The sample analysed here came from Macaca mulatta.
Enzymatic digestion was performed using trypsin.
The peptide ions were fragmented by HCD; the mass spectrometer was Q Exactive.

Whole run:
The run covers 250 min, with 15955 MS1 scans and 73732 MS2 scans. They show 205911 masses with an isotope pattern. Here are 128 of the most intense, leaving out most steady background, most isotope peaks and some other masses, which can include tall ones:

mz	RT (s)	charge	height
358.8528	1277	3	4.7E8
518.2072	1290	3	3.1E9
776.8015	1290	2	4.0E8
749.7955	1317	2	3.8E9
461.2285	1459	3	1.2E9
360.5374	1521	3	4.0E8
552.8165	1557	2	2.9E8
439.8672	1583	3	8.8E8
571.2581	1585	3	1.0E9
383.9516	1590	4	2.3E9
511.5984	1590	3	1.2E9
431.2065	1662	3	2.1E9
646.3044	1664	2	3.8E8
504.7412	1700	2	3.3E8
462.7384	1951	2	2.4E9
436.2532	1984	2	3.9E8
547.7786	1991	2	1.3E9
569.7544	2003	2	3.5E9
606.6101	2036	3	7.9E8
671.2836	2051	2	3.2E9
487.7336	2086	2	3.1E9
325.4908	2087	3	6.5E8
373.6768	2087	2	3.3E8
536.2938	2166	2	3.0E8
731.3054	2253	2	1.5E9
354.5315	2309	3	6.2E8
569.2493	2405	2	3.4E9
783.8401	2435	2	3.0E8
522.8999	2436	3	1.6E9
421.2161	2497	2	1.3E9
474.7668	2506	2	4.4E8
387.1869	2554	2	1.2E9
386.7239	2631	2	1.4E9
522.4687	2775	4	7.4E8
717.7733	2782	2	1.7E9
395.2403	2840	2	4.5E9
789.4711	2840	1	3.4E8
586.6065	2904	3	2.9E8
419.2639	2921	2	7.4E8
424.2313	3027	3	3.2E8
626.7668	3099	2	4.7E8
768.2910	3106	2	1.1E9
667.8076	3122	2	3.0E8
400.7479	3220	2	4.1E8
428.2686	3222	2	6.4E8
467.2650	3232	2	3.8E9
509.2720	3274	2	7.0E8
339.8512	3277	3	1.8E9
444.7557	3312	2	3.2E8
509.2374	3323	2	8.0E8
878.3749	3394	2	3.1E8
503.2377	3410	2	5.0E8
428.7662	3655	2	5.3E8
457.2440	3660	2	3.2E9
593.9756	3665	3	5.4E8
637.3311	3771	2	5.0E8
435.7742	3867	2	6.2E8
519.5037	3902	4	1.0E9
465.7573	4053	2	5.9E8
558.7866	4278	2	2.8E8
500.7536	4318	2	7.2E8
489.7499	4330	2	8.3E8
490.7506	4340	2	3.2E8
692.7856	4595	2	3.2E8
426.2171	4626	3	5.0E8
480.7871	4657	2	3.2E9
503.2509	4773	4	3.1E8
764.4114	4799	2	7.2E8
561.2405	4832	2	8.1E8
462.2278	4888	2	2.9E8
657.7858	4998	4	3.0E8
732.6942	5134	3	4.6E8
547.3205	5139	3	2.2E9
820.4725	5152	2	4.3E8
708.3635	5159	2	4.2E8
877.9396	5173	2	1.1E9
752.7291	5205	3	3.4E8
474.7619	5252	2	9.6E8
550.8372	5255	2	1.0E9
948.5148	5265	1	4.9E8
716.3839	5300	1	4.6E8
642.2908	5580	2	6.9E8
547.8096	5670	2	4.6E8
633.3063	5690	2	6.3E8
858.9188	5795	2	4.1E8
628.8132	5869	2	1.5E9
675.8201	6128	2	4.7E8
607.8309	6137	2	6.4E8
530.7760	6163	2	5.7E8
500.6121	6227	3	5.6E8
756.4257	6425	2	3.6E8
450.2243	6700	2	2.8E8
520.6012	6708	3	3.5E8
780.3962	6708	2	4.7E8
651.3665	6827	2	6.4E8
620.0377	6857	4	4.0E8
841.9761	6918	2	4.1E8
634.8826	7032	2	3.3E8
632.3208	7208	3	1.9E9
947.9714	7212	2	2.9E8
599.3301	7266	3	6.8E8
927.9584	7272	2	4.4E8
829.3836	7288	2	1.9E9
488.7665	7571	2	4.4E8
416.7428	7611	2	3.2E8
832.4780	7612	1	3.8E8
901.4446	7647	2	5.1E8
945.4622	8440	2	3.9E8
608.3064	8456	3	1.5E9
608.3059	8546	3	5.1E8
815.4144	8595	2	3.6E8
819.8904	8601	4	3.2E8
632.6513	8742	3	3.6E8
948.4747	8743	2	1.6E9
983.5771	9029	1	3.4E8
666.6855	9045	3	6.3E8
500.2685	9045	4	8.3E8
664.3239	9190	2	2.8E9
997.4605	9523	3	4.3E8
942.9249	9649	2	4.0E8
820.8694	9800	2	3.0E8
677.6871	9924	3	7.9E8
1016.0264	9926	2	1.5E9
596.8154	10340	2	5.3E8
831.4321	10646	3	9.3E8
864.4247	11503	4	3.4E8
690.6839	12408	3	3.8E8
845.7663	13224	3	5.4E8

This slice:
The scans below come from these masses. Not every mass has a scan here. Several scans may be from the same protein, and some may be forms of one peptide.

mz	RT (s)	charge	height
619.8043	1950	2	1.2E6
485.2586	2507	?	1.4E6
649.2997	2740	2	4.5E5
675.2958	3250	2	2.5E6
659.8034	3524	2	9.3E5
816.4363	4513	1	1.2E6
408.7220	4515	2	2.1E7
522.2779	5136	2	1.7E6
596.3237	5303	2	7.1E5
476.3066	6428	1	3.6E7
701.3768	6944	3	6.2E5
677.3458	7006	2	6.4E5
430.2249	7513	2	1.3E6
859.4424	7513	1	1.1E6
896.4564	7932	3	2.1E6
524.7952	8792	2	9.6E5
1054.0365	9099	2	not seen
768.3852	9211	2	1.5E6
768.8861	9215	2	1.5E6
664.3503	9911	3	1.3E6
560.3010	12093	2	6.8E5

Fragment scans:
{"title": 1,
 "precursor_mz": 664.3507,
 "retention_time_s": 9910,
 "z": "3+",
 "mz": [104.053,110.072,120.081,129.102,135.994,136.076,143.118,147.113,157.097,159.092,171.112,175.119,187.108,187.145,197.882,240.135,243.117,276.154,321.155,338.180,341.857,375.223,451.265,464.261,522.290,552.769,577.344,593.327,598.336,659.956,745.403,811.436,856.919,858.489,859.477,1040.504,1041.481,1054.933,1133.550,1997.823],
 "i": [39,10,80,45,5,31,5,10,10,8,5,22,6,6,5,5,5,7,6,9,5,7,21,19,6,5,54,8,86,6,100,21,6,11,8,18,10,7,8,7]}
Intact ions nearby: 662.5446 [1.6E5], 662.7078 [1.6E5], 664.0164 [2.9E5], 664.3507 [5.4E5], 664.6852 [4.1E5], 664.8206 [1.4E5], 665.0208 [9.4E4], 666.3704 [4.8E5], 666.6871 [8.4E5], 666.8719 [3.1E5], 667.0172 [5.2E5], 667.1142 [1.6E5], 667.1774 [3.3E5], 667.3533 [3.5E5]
Explained peaks: {"175.119": "y1", "338.180": "y2", "451.265": "y3", "598.336": "y4", "745.403": "y5", "858.489": "y6", "464.261": "b4", "577.344": "b5", "1133.550": "b10", "321.155": "y2-NH3", "110.072": "immonium H", "120.081": "immonium F", "136.076": "immonium Y"}
First choice: VNIHIPEDTNLFFLYR (0.99)
From: Hexosyltransferase (B3GALNT1, F6UCJ0)

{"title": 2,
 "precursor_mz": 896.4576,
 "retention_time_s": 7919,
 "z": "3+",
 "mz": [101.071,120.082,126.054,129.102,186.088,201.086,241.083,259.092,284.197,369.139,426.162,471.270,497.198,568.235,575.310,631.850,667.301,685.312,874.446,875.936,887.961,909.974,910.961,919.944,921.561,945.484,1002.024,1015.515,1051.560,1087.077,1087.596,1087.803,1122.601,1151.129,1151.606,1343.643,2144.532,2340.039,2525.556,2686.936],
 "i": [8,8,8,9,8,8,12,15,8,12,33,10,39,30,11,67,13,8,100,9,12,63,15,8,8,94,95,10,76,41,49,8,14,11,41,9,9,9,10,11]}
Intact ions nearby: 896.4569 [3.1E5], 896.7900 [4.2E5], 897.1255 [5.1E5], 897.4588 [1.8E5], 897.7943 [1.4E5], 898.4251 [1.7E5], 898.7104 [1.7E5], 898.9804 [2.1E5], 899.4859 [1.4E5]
Explained peaks: {"471.270": "y5", "575.310": "y12^2", "631.850": "y13^2", "874.446": "y17^2", "909.974": "y18^2", "945.484": "y19^2", "1002.024": "y20^2", "1051.560": "y21^2", "1087.077": "y22^2", "1122.601": "y23^2", "259.092": "b2", "685.312": "b7", "241.083": "b2-H2O", "369.139": "b3-H2O", "426.162": "b4-H2O", "497.198": "b5-H2O", "568.235": "b6-H2O", "667.301": "b7-H2O", "186.088": "internal QG", "284.197": "internal AVL", "101.071": "immonium Q"}
First choice: EEQGAAVLAAPSWDLPAAPGREPAAGR (0.90)
From: Putative G-protein coupled receptor 37 (GPR37, I0FIQ5)

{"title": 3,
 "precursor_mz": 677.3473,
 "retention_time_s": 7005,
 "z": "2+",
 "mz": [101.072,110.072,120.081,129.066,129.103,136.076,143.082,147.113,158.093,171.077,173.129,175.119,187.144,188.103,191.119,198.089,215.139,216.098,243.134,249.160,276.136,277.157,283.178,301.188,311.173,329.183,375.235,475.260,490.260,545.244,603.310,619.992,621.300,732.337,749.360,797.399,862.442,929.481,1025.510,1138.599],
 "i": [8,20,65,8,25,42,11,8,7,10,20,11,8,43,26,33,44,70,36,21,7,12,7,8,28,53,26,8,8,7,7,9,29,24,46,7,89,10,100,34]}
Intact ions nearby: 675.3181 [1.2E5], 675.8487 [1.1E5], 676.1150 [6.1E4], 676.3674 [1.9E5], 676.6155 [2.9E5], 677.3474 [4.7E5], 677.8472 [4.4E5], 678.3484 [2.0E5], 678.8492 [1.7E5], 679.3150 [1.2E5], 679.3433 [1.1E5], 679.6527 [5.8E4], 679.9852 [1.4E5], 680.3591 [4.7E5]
Explained peaks: {"175.119": "y1", "375.235": "y3", "490.260": "y4", "621.300": "y5", "749.360": "y6", "862.442": "y7", "1025.510": "y8", "1138.599": "y9", "216.098": "b2", "329.183": "b3", "158.093": "y1-NH3", "732.337": "y6-NH3", "198.089": "b2-H2O", "311.173": "b3-H2O", "188.103": "a2", "301.188": "a3", "187.144": "internal TL-CO", "215.139": "internal TL", "249.160": "internal LY-CO", "277.157": "internal LY", "101.072": "immonium Q", "136.076": "immonium Y"}
First choice: NTLYLQMDSLR (0.99)
From: a variant or close relative of Immunoglobulin heavy variable 3-15 (A0A5F8APD5)

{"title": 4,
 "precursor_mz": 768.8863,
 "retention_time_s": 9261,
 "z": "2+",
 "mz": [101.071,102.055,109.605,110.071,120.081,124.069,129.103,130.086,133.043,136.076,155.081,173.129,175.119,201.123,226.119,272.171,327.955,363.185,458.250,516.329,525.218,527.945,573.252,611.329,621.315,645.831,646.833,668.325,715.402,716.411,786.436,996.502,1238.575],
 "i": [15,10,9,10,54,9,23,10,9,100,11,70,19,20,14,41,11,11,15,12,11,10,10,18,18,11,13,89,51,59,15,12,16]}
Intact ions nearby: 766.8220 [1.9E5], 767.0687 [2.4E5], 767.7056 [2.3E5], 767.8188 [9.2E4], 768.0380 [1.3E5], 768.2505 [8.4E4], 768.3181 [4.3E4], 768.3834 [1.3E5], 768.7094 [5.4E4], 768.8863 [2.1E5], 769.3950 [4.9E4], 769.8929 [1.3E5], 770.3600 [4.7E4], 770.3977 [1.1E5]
Explained peaks: {"175.119": "y1", "272.171": "y2", "458.250": "y3", "621.315": "y4", "996.502": "y7", "668.325": "y11^2", "201.123": "b2", "173.129": "a2", "155.081": "internal PG", "226.119": "internal PGA", "120.081": "immonium F", "136.076": "immonium Y"}
First choice: TVPGANDLFYWPR isolated at M+1 (0.99)
From: Putative G-protein coupled receptor 37 (GPR37, I0FIQ5)

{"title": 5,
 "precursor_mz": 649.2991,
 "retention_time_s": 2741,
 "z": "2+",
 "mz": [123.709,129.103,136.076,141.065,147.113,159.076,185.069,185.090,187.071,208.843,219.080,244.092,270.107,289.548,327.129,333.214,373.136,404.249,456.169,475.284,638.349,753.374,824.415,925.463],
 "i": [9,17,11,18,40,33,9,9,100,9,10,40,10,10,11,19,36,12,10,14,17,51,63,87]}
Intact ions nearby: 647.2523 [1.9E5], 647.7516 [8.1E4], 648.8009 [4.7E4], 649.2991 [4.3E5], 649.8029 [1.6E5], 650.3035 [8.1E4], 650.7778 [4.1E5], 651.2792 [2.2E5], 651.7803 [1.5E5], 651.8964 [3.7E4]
Explained peaks: {"147.113": "y1", "333.214": "y3", "404.249": "y4", "475.284": "y5", "638.349": "y6", "753.374": "y7", "824.415": "y8", "925.463": "y9", "187.071": "b2", "244.092": "b3", "373.136": "b4", "129.103": "y1-H2O", "456.169": "b5-H2O", "159.076": "a2", "136.076": "immonium Y"}
First choice: ADGETADYAASVK (0.99)
From: Immunoglobulin heavy variable 3-15 (A0A5F8APD5)

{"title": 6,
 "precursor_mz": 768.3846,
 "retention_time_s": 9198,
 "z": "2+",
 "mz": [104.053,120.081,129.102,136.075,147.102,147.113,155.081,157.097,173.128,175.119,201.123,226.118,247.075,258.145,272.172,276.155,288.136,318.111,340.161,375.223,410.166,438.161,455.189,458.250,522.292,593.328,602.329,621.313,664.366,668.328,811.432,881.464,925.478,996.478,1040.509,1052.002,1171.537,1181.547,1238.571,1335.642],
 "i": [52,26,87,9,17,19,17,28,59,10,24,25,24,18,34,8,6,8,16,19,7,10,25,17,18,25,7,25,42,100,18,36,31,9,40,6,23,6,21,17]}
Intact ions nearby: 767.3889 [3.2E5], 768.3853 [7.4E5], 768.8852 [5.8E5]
Explained peaks: {"175.119": "y1", "272.172": "y2", "458.250": "y3", "621.313": "y4", "881.464": "y6", "996.478": "y7", "1335.642": "y11", "668.328": "y11^2", "201.123": "b2", "173.128": "a2", "226.118": "internal PGA", "340.161": "internal PGAN", "455.189": "internal PGAND", "120.081": "immonium F", "136.075": "immonium Y"}
First choice: TVPGANDLFYWPR (0.99)
From: Putative G-protein coupled receptor 37 (GPR37, I0FIQ5)

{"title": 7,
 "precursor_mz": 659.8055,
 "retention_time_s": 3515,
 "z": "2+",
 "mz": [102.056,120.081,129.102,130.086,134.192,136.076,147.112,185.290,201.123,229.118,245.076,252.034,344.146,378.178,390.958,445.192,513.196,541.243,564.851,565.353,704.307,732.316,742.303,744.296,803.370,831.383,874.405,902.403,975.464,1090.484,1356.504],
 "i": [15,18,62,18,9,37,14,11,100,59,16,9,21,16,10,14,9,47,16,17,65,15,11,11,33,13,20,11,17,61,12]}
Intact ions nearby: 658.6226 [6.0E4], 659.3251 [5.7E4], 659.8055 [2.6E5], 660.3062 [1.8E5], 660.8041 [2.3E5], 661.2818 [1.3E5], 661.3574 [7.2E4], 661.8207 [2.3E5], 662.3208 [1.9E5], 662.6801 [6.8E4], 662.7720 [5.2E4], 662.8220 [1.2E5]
Explained peaks: {"147.112": "y1", "378.178": "y3", "541.243": "y4", "704.307": "y5", "803.370": "y6", "874.405": "y7", "975.464": "y8", "1090.484": "y9", "229.118": "b2", "344.146": "b3", "445.192": "b4", "129.102": "y1-H2O", "130.086": "y1-NH3", "201.123": "a2", "245.076": "internal ED", "102.056": "immonium E", "136.076": "immonium Y"}
First choice: VEDTAVYYC(cam)AK (0.99)
From: a variant or close relative of Immunoglobulin heavy variable 3-15 (A0A5F8APD5)

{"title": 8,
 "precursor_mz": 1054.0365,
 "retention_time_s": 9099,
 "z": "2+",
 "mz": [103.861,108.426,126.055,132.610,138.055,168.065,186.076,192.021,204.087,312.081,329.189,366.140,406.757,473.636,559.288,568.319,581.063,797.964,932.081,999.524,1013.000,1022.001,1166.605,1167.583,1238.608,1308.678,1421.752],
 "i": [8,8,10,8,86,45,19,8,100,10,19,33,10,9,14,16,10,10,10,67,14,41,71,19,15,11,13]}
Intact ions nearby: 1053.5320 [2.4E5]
Explained peaks: {"329.189": "y3", "568.319": "y6", "1166.605": "y11", "1308.678": "y13", "1421.752": "y14"}
First choice: EEQGAAVLAAPSWDLPAAPGR isolated at M+1 (0.80)
From: Putative G-protein coupled receptor 37 (GPR37, I0FIQ5), if the peptide is right

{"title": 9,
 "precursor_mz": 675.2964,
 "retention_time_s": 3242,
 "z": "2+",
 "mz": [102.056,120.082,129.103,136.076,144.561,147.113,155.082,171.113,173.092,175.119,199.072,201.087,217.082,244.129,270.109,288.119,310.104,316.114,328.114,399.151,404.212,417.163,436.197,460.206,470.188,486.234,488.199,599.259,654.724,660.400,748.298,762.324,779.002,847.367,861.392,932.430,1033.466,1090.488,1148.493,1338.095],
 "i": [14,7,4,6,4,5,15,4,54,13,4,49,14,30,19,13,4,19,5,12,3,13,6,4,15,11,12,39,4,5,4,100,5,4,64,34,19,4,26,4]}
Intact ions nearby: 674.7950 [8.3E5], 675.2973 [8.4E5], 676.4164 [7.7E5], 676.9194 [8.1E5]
Explained peaks: {"175.119": "y1", "436.197": "y3", "599.259": "y4", "762.324": "y5", "861.392": "y6", "932.430": "y7", "1148.493": "y9", "201.087": "b2", "316.114": "b3", "417.163": "b4", "488.199": "b5", "399.151": "b4-H2O", "470.188": "b5-H2O", "173.092": "a2", "288.119": "a3", "460.206": "a5", "171.113": "internal AV", "199.072": "internal DT-H2O", "217.082": "internal DT", "102.056": "immonium E", "136.076": "immonium Y"}
First choice: AEDTAVYYC(cam)TR isolated at M+1 (0.99)
From: a variant or close relative of Immunoglobulin heavy variable 3-15 (A0A5F8APD5)

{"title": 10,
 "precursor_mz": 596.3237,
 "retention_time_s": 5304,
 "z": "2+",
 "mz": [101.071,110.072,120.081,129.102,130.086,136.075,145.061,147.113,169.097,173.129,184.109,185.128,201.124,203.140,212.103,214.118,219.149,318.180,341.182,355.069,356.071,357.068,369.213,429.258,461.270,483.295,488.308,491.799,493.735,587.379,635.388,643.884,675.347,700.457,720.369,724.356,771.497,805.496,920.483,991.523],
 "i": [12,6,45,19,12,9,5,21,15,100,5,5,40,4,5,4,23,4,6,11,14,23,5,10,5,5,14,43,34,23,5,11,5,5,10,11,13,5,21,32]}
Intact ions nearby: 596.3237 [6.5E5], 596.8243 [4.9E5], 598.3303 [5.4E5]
Explained peaks: {"147.113": "y1", "461.270": "y4", "720.369": "y6", "920.483": "y8", "991.523": "y9", "201.124": "b2", "129.102": "y1-H2O", "130.086": "y1-NH3", "341.182": "b4-H2O", "173.129": "a2", "101.071": "immonium Q"}
First choice: SIASLQMNSLK (0.99)
From: a variant or close relative of Immunoglobulin heavy variable 3-15 (A0A5F8APD5)

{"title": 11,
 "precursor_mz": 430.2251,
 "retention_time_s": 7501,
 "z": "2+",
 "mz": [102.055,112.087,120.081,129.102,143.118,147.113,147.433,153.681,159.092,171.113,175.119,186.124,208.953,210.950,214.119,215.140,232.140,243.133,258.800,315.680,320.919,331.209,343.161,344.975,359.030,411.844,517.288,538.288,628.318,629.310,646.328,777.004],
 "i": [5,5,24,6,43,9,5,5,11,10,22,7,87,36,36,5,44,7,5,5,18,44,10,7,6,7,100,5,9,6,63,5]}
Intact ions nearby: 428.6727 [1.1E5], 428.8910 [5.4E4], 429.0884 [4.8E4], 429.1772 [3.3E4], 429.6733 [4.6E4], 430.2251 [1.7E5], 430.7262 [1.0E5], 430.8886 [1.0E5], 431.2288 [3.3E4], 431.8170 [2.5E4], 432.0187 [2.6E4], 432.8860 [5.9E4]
Explained peaks: {"175.119": "y1", "232.140": "y2", "331.209": "y3", "517.288": "y4", "646.328": "y5", "214.119": "b2", "343.161": "b3", "629.310": "y5-NH3", "186.124": "a2", "215.140": "internal LE-CO", "243.133": "internal LE", "102.055": "immonium E", "112.087": "immonium R-NH3", "159.092": "immonium W"}
First choice: (carb)-GLEWVGR (0.85)
From: a variant or close relative of Immunoglobulin heavy variable 3-15 (A0A5F8APD5)

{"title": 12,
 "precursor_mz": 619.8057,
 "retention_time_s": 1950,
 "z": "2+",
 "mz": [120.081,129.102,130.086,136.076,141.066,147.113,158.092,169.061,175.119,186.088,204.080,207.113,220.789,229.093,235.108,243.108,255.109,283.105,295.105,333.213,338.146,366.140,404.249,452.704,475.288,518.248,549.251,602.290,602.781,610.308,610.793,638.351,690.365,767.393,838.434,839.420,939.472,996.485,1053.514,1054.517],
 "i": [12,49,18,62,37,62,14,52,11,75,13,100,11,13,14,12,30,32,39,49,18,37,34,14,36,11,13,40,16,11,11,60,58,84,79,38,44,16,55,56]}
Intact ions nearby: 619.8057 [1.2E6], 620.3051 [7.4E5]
Explained peaks: {"147.113": "y1", "333.213": "y3", "404.249": "y4", "475.288": "y5", "638.351": "y6", "767.393": "y7", "838.434": "y8", "939.472": "y9", "996.485": "y10", "1053.514": "y11", "186.088": "b2", "243.108": "b3", "129.102": "y1-H2O", "130.086": "y1-NH3", "169.061": "b2-NH3", "283.105": "b4-NH3", "158.092": "a2", "610.793": "precursor-H2O^2", "207.113": "internal YA-CO", "229.093": "internal NGG", "235.108": "internal YA", "136.076": "immonium Y", "1054.517": "y11 isotope"}
First choice: ANGGTAEYAASVK (0.99)
From: a variant or close relative of Immunoglobulin heavy variable 3-15 (A0A5F8APD5)

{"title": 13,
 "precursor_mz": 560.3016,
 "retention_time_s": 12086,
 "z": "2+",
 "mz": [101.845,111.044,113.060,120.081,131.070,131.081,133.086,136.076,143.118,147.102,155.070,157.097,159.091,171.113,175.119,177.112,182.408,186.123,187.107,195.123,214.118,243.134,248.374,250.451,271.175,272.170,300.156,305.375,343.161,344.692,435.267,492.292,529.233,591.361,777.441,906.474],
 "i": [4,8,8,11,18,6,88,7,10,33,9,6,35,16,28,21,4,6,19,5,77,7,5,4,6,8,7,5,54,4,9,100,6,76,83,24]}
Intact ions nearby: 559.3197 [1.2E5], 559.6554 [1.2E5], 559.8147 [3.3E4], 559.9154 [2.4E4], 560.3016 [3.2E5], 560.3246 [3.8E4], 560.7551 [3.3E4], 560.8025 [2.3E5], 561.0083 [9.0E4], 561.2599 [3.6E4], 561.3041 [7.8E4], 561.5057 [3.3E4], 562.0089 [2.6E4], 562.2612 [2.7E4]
Explained peaks: {"175.119": "y1", "435.267": "y3", "492.292": "y4", "591.361": "y5", "777.441": "y6", "906.474": "y7", "214.118": "b2", "343.161": "b3", "529.233": "b4", "271.175": "y2-NH3", "186.123": "a2", "157.097": "internal VG", "243.134": "internal LE", "120.081": "immonium F", "159.091": "immonium W"}
First choice: (carb)-GLEWVGFIR (0.90)
From: a variant or close relative of Immunoglobulin heavy variable 3-15 (A0A5F8APD5)

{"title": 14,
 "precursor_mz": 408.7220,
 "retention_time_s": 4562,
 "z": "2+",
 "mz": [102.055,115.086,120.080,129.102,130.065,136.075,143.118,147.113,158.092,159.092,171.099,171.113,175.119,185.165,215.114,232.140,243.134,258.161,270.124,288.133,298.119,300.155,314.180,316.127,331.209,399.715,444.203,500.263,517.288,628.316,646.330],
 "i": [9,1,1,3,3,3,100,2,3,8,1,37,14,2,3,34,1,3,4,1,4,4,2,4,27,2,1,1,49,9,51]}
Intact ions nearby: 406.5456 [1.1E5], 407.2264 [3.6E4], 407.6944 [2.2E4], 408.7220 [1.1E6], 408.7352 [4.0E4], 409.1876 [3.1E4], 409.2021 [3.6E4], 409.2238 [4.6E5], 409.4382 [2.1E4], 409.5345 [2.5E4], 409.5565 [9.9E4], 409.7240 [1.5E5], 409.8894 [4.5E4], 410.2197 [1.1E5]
Against scan 11, this peptide measures about 43.01 Da lighter. Shared peaks include that scan's y1, y2, y3, y4 and y5. Shifted by that mass: that scan's b2 to 171.113, b3 to 300.155.
Explained peaks: {"175.119": "y1", "232.140": "y2", "331.209": "y3", "517.288": "y4", "646.330": "y5", "171.113": "b2", "300.155": "b3", "158.092": "y1-NH3", "215.114": "y2-NH3", "314.180": "y3-NH3", "500.263": "y4-NH3", "628.316": "y5-H2O", "143.118": "a2", "399.715": "precursor-H2O^2", "243.134": "internal LE", "288.133": "internal EW-CO", "298.119": "internal EW-H2O", "316.127": "internal EW", "102.055": "immonium E", "159.092": "immonium W"}
First choice: GLEWVGR (0.99)
From: a variant or close relative of Immunoglobulin heavy variable 3-15 (A0A5F8APD5)

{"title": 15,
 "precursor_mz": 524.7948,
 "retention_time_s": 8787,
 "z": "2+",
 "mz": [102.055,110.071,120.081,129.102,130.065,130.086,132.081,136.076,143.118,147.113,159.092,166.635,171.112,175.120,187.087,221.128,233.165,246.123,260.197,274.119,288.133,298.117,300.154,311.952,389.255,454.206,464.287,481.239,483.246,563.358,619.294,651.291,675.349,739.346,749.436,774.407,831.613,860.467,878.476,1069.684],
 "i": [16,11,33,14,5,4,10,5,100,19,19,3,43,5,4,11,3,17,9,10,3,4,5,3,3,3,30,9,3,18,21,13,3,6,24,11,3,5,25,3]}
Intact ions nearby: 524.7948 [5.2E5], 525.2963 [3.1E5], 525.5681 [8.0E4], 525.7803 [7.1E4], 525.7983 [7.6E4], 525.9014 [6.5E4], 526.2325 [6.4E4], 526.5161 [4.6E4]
Explained peaks: {"147.113": "y1", "260.197": "y2", "464.287": "y4", "563.358": "y5", "749.436": "y6", "878.476": "y7", "171.112": "b2", "300.154": "b3", "129.102": "y1-H2O", "130.086": "y1-NH3", "389.255": "y3-H2O", "860.467": "y7-H2O", "143.118": "a2", "102.055": "immonium E", "120.081": "immonium F", "159.092": "immonium W"}
First choice: GLEWVGFIK (0.99)
From: a variant or close relative of Immunoglobulin heavy variable 3-15 (A0A5F8APD5)

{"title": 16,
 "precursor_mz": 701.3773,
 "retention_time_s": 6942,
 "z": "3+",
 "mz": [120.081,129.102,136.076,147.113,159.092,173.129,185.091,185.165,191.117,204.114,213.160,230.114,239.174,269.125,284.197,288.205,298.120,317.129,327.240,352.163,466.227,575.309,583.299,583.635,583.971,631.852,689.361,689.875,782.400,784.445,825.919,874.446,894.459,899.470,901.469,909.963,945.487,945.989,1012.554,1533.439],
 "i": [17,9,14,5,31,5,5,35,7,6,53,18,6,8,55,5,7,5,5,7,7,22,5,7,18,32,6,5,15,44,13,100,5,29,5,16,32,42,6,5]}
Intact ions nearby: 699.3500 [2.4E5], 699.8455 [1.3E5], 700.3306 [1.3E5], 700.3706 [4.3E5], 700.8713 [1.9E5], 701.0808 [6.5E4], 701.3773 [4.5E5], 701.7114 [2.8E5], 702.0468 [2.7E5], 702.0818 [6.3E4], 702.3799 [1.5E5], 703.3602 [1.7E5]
Relative to scan 2, the neutral mass is about 585.24 Da lighter. Shared peaks include scan 2's y12^2, y13^2, y17^2, y18^2 and y19^2.
Explained peaks: {"575.309": "y12^2", "631.852": "y13^2", "689.361": "y14^2", "782.400": "y15^2", "825.919": "y16^2", "874.446": "y17^2", "909.963": "y18^2", "945.487": "y19^2", "213.160": "b2", "284.197": "b3", "185.165": "a2", "185.091": "internal PS", "159.092": "immonium W", "945.989": "y19^2 isotope"}
First choice: VLAAPSWDLPAAPGREPAAGR (0.90)
From: Putative G-protein coupled receptor 37 (GPR37, I0FIQ5)

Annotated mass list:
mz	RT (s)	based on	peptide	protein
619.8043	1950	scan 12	ANGGTAEYAASVK	a variant or close relative of Immunoglobulin heavy variable 3-15 (A0A5F8APD5)
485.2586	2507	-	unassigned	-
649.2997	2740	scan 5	ADGETADYAASVK	Immunoglobulin heavy variable 3-15 (A0A5F8APD5)
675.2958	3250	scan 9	AEDTAVYYC(cam)TR isolated at M+1	a variant or close relative of Immunoglobulin heavy variable 3-15 (A0A5F8APD5)
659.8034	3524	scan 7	VEDTAVYYC(cam)AK	a variant or close relative of Immunoglobulin heavy variable 3-15 (A0A5F8APD5)
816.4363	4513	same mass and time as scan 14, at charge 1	GLEWVGR	a variant or close relative of Immunoglobulin heavy variable 3-15 (A0A5F8APD5)
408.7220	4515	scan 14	GLEWVGR	a variant or close relative of Immunoglobulin heavy variable 3-15 (A0A5F8APD5)
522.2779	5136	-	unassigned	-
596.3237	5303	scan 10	SIASLQMNSLK	a variant or close relative of Immunoglobulin heavy variable 3-15 (A0A5F8APD5)
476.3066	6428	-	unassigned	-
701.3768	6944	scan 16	VLAAPSWDLPAAPGREPAAGR	GPR37
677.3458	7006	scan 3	NTLYLQMDSLR	a variant or close relative of Immunoglobulin heavy variable 3-15 (A0A5F8APD5)
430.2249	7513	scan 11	(carb)-GLEWVGR	a variant or close relative of Immunoglobulin heavy variable 3-15 (A0A5F8APD5)
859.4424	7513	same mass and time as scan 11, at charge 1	(carb)-GLEWVGR	a variant or close relative of Immunoglobulin heavy variable 3-15 (A0A5F8APD5)
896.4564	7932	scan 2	EEQGAAVLAAPSWDLPAAPGREPAAGR	GPR37
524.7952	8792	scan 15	GLEWVGFIK	a variant or close relative of Immunoglobulin heavy variable 3-15 (A0A5F8APD5)
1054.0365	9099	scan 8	EEQGAAVLAAPSWDLPAAPGR isolated at M+1 (uncertain)	GPR37, if the peptide is right
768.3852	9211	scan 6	TVPGANDLFYWPR	GPR37
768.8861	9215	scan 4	TVPGANDLFYWPR isolated at M+1	GPR37
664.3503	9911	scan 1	VNIHIPEDTNLFFLYR	B3GALNT1
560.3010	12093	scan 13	(carb)-GLEWVGFIR	a variant or close relative of Immunoglobulin heavy variable 3-15 (A0A5F8APD5)

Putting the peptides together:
- Scans 2, 4, 6 and 16: 3 peptides of Putative G-protein coupled receptor 37 (GPR37, I0FIQ5). These scans cover residues 74-100 and 172-184 of its 613 residues. Scan 8 may belong here too.
- Scans 3, 5, 7, 9, 10, 11, 12, 13, 14 and 15: 9 peptides of Immunoglobulin heavy variable 3-15 (A0A5F8APD5) or of its close relatives.